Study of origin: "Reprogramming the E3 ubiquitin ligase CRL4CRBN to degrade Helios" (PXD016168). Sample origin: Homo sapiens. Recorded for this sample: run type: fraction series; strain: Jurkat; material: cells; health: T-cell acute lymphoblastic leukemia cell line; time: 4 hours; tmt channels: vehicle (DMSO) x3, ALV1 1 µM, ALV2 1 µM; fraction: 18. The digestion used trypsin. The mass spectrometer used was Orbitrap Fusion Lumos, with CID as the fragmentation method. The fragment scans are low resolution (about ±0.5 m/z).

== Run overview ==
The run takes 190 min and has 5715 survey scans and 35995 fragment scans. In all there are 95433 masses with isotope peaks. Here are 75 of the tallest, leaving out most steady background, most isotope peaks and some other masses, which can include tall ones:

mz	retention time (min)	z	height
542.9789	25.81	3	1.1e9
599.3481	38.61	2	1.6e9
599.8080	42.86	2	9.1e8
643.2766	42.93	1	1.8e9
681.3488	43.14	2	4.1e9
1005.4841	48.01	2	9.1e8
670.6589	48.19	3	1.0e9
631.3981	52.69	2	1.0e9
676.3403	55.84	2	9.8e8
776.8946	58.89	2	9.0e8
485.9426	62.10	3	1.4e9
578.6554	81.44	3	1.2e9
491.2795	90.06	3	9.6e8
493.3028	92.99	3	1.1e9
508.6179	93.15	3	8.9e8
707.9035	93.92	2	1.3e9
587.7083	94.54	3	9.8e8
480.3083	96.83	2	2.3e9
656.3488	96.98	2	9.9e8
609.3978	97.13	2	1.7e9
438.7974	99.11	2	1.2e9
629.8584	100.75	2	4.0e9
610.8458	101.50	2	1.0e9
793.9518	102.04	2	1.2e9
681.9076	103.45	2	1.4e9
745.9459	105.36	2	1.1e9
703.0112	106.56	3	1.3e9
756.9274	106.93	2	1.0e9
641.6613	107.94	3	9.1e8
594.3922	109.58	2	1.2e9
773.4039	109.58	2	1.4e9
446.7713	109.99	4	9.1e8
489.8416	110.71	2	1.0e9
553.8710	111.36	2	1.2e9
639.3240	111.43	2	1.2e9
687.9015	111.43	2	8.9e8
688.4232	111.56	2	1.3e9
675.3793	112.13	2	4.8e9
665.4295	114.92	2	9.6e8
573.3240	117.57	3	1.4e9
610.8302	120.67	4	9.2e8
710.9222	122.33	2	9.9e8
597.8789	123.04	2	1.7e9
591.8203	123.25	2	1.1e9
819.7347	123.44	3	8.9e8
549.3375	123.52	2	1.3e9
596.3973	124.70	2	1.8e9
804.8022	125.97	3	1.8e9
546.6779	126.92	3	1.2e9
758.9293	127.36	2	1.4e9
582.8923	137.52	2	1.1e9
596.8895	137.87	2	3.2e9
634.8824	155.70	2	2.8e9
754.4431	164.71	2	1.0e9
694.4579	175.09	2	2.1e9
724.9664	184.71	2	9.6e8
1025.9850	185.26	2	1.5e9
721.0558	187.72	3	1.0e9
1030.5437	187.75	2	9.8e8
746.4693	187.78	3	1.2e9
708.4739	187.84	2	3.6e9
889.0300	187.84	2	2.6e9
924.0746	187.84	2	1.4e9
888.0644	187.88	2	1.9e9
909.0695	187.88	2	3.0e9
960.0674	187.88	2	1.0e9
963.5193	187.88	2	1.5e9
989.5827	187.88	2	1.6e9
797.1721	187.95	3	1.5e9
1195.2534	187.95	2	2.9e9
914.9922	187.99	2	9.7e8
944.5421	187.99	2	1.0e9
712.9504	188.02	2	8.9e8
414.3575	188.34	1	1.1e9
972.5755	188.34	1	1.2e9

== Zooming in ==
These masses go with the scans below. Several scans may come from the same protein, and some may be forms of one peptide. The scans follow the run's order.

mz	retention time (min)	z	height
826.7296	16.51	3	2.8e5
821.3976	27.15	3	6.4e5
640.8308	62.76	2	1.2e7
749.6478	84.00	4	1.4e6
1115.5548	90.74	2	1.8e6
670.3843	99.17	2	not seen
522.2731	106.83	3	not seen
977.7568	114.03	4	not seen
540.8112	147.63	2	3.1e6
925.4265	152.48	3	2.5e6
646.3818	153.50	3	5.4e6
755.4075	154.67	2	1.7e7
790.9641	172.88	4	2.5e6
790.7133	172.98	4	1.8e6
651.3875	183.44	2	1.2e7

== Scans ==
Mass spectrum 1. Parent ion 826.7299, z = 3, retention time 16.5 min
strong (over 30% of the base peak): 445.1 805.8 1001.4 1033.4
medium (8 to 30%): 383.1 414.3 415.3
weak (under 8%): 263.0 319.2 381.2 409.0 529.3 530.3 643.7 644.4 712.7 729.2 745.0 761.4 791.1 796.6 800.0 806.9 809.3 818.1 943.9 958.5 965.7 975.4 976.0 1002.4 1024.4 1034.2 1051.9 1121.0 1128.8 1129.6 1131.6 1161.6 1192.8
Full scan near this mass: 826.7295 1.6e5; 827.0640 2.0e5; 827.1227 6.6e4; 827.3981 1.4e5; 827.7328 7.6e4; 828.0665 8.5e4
Proposed peptide: (tmt)-M(ox)ATTGTPTADRGDAAATDDPAAR (0.90)
Assigned peaks: {"y4+": 414.3, "y4+ isotope": 415.3, "y5+": 529.3, "y5+ isotope": 530.3, "y13++": 643.7, "b14++": 796.6, "y10+": 958.5, "y20++": 965.7, "b18++": 975.4, "b19++": 1033.4}

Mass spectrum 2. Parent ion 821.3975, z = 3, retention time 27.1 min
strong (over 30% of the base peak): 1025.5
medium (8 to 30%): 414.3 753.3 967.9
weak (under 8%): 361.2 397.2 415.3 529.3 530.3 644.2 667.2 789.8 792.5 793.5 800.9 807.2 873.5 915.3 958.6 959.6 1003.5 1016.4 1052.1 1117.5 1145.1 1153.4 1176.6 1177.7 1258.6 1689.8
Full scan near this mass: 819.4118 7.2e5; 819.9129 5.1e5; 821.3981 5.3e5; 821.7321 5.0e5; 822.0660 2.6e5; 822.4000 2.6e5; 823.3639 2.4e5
Against scan 1, the neutral mass is about 16.00 Da lighter. The peaks in common include scan 1's y4+ and y5+. Moved by the same mass, divided by the ion's charge: that scan's b18++ to 967.9, b19++ to 1025.5.
Proposed peptide: (tmt)-MATTGTPTADRGDAAATDDPAAR (0.90)
Assigned peaks: {"b1+": 361.2, "y4+": 414.3, "y4+ isotope": 415.3, "y5+": 529.3, "y5+ isotope": 530.3, "b13++": 753.3, "b6+": 792.5, "b6+ isotope": 793.5, "b18++": 967.9, "b19++": 1025.5, "b10+": 1176.6, "b10+ isotope": 1177.7}

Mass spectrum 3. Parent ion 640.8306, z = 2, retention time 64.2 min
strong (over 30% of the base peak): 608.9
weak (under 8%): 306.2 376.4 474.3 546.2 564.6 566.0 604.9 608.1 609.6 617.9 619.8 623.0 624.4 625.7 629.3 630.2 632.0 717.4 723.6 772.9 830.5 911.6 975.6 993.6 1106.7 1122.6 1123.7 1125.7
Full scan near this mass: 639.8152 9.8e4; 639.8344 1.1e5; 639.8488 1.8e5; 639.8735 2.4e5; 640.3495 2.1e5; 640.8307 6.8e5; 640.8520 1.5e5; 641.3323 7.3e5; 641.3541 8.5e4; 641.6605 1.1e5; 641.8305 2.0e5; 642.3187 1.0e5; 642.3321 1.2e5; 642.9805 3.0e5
Proposed peptide: (tmt)-DEMLQM(ox)IR (0.70) or (tmt)-DEM(ox)LQMIR (0.05)
The peaks do not settle the modification site.
Assigned peaks under the best match: {"precursor-H2O++": 632.0, "b6-H2O+": 975.6}

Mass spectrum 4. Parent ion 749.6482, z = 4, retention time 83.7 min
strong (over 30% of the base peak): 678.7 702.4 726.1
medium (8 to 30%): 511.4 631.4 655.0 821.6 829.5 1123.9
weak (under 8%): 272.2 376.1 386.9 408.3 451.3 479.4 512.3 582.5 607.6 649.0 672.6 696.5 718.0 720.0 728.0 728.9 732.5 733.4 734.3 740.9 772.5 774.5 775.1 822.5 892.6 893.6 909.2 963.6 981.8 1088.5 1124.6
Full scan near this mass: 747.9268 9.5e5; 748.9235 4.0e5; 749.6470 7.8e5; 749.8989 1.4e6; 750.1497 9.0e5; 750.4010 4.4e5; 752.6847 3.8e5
Proposed peptide: (tmt)-FPAQVPSAHQPSASGGAAAAAAAPAAPAAPR (0.90)
Assigned peaks: {"y2+": 272.2, "y5+": 511.4, "y5+ isotope": 512.3, "y6+": 582.5, "y8-H2O+": 732.5, "y8-NH3+": 733.4, "y8-NH3+ isotope": 734.3, "b5+": 772.5, "b13++": 774.5, "y9+": 821.6, "y9+ isotope": 822.5, "y10+": 892.6, "y10+ isotope": 893.6, "y11+": 963.6, "b19++": 981.8, "b23++": 1123.9}

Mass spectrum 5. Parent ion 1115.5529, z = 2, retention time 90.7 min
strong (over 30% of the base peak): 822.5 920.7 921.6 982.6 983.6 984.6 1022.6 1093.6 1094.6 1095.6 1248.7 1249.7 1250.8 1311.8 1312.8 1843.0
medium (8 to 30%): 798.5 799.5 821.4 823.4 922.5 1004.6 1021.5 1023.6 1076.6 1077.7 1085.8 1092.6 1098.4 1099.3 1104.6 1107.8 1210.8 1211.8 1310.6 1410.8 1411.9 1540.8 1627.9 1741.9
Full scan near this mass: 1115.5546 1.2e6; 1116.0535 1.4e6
Proposed peptide: (tmt)-C(cam)TNSEVTVQPSPYLSYR (0.90)
Assigned peaks: {"y6+": 798.5, "b5+": 821.4, "y8+": 982.6, "b7-NH3+": 1004.6, "b7+": 1021.5, "y9-H2O+ or a8+": 1092.6, "y9-NH3+": 1093.6, "b9+": 1248.7, "y11+": 1310.6}

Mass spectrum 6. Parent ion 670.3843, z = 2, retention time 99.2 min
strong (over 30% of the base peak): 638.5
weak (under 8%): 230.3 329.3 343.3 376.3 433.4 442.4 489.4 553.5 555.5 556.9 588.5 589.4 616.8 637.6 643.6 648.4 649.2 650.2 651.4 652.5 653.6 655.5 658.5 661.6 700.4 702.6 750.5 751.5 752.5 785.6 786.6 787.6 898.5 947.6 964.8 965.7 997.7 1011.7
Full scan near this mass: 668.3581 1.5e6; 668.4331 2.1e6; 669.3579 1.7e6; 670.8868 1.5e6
Proposed peptide: (tmt)-VLIFSQM(ox)TR (0.85) or (tmt)-VLIYSQMTR (0.10)
Another sequence also explains some of the peaks.
Assigned peaks under the best match: {"b2+": 442.4, "b3+": 555.5, "y5+": 638.5, "precursor-H2O++": 661.6, "y6+": 785.6, "y6+ isotope": 786.6, "y8+": 1011.7}

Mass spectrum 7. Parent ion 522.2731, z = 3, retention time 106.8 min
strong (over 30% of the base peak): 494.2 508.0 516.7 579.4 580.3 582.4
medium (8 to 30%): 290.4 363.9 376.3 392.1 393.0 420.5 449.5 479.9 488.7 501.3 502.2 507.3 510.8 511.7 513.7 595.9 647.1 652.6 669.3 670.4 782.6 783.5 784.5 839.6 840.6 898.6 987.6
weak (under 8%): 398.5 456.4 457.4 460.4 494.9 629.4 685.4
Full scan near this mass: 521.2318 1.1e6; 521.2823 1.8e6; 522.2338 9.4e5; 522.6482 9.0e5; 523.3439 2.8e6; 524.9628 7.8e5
Proposed peptide: (tmt)-LYYLGM(ox)PYGSR (0.90)
Assigned peaks: {"y5++": 290.4, "y6++": 363.9, "y7++ or b4++": 392.1, "b5++": 420.5, "b6++": 494.2, "y5+": 579.4, "b9++": 652.6, "b3+": 669.3, "b4+": 782.6, "y7+": 783.5, "y7+ isotope": 784.5, "b5+": 839.6}

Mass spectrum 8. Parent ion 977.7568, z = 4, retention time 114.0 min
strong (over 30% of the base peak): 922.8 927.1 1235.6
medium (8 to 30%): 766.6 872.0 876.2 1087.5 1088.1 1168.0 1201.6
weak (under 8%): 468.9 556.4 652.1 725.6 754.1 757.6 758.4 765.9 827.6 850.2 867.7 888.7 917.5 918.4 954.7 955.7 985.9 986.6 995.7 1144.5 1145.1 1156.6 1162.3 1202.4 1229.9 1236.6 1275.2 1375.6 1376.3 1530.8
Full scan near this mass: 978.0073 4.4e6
Proposed peptide: unknown

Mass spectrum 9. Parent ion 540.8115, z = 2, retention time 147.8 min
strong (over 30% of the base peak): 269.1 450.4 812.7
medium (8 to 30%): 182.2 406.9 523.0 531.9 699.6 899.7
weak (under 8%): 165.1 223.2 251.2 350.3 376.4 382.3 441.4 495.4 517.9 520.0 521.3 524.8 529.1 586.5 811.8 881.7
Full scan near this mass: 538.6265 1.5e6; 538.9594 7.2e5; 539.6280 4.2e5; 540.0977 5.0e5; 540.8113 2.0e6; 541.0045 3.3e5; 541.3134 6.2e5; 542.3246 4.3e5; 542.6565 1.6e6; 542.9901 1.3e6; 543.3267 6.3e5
Proposed peptide: (tmt)-ELNIISY (0.99)
Assigned peaks: {"y1-NH3+": 165.1, "y1+": 182.2, "y2-H2O+": 251.2, "y2+": 269.1, "y3+": 382.3, "y4+": 495.4, "precursor-H2O++": 531.9, "b3+": 586.5, "b4+": 699.6, "b5+": 812.7, "b6-H2O+": 881.7, "b6+": 899.7}

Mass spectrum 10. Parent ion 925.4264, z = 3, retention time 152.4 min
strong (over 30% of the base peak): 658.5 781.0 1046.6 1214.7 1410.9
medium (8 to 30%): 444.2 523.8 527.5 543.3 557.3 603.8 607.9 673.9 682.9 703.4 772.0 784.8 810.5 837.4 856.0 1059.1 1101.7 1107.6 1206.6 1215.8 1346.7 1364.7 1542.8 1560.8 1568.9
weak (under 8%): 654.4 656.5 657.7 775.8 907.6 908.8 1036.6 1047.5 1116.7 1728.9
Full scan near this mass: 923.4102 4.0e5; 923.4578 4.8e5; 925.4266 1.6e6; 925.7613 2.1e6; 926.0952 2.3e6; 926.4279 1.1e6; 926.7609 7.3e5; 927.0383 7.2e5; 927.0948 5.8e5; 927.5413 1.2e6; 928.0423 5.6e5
Proposed peptide: (tmt)-SPLMPGC(cam)ELPVGTC(cam)PDMC(cam)PAAER (0.90)
Assigned peaks: {"y9++": 523.8, "b3+": 527.5, "y5+": 543.3, "y10++": 603.8, "y11++": 654.4, "b10++": 656.5, "b4+": 658.5, "y12-H2O++": 673.9, "y12++": 682.9, "y6+": 703.4, "y14-H2O++": 772.0, "y14++": 781.0, "y15++": 837.4, "b14-H2O++": 856.0, "b17++": 1036.6, "y9+": 1046.6, "y9+ isotope": 1047.5, "y19++": 1059.1, "b8+": 1101.7, "b18-H2O++": 1107.6, "b18++": 1116.7, "y10+": 1206.6, "b9+": 1214.7, "b9+ isotope": 1215.8, "y12-H2O+": 1346.7, "y12+": 1364.7, "b11+": 1410.9, "y14-H2O+": 1542.8, "y14+": 1560.8, "b13+": 1568.9, "b14+": 1728.9}

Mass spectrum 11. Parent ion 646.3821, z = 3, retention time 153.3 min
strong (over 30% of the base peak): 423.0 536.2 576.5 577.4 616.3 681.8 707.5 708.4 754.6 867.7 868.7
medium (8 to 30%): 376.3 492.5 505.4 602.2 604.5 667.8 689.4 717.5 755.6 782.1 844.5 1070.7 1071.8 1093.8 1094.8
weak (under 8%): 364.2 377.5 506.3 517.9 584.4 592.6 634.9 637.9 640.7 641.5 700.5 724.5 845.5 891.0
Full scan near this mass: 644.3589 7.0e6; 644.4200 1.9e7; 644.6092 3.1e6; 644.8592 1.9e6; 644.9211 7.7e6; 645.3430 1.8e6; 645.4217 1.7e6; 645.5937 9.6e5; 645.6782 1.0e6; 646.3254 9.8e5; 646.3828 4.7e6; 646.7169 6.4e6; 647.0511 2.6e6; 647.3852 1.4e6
Proposed peptide: (tmt)-QLLGLLPEHMAEK(tmt) (0.99)
Assigned peaks: {"y1+": 376.3, "y5++": 423.0, "y2+": 505.4, "y2+ isotope": 506.3, "y7++": 536.2, "y3+": 576.5, "y3+ isotope": 577.4, "b3+": 584.4, "y8++": 592.6, "b9++": 616.3, "b4+": 641.5, "b10++": 681.8, "y4-H2O+": 689.4, "y4+": 707.5, "b5+": 754.6, "y5+": 844.5, "y5+ isotope": 845.5, "b6+": 867.7, "y7+": 1070.7, "y7+ isotope": 1071.8, "b8+": 1093.8}

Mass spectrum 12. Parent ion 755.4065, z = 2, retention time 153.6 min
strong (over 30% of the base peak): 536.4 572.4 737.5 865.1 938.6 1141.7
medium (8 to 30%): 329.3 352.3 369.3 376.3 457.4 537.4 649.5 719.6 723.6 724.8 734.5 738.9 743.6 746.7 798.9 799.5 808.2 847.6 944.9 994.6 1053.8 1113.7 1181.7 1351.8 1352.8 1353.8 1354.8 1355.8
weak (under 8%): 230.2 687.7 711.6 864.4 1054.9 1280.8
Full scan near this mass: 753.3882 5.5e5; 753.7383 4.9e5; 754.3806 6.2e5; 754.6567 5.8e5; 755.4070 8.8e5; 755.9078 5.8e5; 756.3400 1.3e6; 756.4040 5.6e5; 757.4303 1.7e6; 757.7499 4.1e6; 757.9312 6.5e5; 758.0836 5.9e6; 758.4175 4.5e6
Proposed peptide: (tmt)-VQDFQFFPPR (0.99)
Assigned peaks: {"b1+": 329.3, "y3-NH3+": 352.3, "y3+": 369.3, "b2+": 457.4, "b3+": 572.4, "b4+": 719.6, "precursor-H2O++": 746.7, "b5+": 847.6, "y7+": 938.6, "b6+": 994.6, "y8+": 1053.8, "y8+ isotope": 1054.9, "a7+": 1113.7, "b7+": 1141.7, "y9+": 1181.7}

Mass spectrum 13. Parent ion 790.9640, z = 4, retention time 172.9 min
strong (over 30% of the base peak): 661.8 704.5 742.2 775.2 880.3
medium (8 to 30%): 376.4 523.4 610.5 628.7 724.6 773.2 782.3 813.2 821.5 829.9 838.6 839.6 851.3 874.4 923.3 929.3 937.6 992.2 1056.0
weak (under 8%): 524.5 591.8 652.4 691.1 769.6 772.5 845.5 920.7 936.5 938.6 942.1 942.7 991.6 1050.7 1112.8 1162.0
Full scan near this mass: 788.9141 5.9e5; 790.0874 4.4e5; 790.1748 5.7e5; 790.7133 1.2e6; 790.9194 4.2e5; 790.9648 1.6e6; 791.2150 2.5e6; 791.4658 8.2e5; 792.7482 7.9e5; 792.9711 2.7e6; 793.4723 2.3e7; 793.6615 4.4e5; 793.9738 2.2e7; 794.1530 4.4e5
Proposed peptide: (tmt)-K(tmt)HPTVLFVYGGPQVQLVNNSFK(tmt) selected as M+1 (0.98)
Assigned peaks: {"y1+": 376.4, "y2+": 523.4, "y2+ isotope": 524.5, "y3+": 610.5, "b13+++": 628.7, "b14+++": 661.8, "b8++": 691.1, "b15+++": 704.5, "b2+ or y4+": 724.6, "b16+++": 742.2, "b17+++": 775.2, "b18+++": 813.2, "b3+ or y5-NH3+": 821.5, "b11++": 829.9, "y5+": 838.6, "y5+ isotope": 839.6, "b19+++": 851.3, "b20+++": 880.3, "y6-NH3+": 920.7, "b21+++": 929.3, "y6+": 937.6, "y6+ isotope": 938.6, "b13++": 942.1, "b14++": 991.6, "y7+": 1050.7, "b15++": 1056.0, "b17++": 1162.0}

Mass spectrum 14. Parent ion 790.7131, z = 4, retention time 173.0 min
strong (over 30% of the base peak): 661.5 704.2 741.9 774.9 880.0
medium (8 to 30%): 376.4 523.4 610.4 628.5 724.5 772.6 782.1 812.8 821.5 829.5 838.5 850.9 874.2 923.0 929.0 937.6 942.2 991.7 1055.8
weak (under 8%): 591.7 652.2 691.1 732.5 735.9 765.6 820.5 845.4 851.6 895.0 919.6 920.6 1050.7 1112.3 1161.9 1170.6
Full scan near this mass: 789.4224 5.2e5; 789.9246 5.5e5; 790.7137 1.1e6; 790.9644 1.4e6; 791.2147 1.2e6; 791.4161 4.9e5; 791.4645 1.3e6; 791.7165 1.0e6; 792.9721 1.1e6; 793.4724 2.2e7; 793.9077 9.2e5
Proposed peptide: (tmt)-K(tmt)HPTVLFVYGGPQVQLVNNSFK(tmt) (0.99)
Assigned peaks: {"y1+": 376.4, "y2+": 523.4, "y3+": 610.4, "b13+++": 628.5, "b14+++": 661.5, "b8++": 691.1, "b15+++": 704.2, "b2+ or y4+": 724.5, "b16+++": 741.9, "b9++": 772.6, "b17+++": 774.9, "y5-NH3+ or b3+": 821.5, "b11++": 829.5, "y5+": 838.5, "b19+++": 850.9, "b20+++": 880.0, "y6-H2O+": 919.6, "y6-NH3+": 920.6, "b21+++": 929.0, "y6+": 937.6, "b13++": 942.2, "b14++": 991.7, "y7+": 1050.7, "b15++": 1055.8, "b16++": 1112.3}

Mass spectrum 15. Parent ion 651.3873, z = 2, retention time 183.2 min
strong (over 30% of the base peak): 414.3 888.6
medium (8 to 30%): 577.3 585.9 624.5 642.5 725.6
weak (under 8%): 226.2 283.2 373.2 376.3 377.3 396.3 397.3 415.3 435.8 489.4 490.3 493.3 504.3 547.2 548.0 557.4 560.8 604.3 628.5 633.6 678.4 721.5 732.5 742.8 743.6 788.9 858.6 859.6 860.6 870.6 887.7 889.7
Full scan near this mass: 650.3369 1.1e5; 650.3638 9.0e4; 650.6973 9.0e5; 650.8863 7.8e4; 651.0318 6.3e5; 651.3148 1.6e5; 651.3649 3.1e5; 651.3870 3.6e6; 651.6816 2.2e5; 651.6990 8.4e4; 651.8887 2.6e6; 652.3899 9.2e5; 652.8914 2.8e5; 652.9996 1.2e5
Proposed peptide: (tmt)-LAPITYPQGL (0.75)
Assigned peaks: {"y4-NH3+": 397.3, "y4+": 414.3, "y4+ isotope": 415.3, "y5+": 577.3, "b4+": 624.5, "precursor-H2O++": 642.5, "y6+": 678.4, "b5+": 725.6, "y8+ or b6+": 888.6}

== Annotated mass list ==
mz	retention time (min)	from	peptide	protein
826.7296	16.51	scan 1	(tmt)-M(ox)ATTGTPTADRGDAAATDDPAAR	DPP9
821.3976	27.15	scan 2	(tmt)-MATTGTPTADRGDAAATDDPAAR	DPP9
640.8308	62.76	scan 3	(tmt)-DEMLQM(ox)IR (uncertain)	SMARCA5, if the peptide is right
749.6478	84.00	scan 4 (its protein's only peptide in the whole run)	(tmt)-FPAQVPSAHQPSASGGAAAAAAAPAAPAAPR	ZNRF2 (rests on one peptide)
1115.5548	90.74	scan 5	(tmt)-C(cam)TNSEVTVQPSPYLSYR	CDC123
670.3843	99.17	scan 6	(tmt)-VLIFSQM(ox)TR	SMARCA5 (or a close relative)
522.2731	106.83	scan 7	(tmt)-LYYLGM(ox)PYGSR	DPP9
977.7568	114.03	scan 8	unlabelled	-
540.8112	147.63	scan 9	(tmt)-ELNIISY	COPB2
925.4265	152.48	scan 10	(tmt)-SPLMPGC(cam)ELPVGTC(cam)PDMC(cam)PAAER	SAC3D1
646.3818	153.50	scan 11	(tmt)-QLLGLLPEHMAEK(tmt)	TMEM201
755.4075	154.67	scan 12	(tmt)-VQDFQFFPPR	SMARCA5 (or a close relative)
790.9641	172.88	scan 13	(tmt)-K(tmt)HPTVLFVYGGPQVQLVNNSFK(tmt) selected as M+1	DPP9
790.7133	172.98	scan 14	(tmt)-K(tmt)HPTVLFVYGGPQVQLVNNSFK(tmt)	DPP9
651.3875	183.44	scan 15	(tmt)-LAPITYPQGL (uncertain)	RAC2 (or a close relative), if the peptide is right

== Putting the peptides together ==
- Scans 1, 2, 7, 13 and 14: 3 peptides of Dipeptidyl peptidase 9 (DPP9, Q86TI2). These scans cover residues 1-23, 72-82 and 636-657 of its 863 residues.
- Scans 6 and 12: 2 peptides of SWI/SNF-related matrix-associated actin-dependent regulator of chromatin subfamily A member 5 (SMARCA5, O60264). These scans cover residues 502-510 and 771-780 of its 1052 residues. Each could also come from a close relative. Scan 3 may belong here too.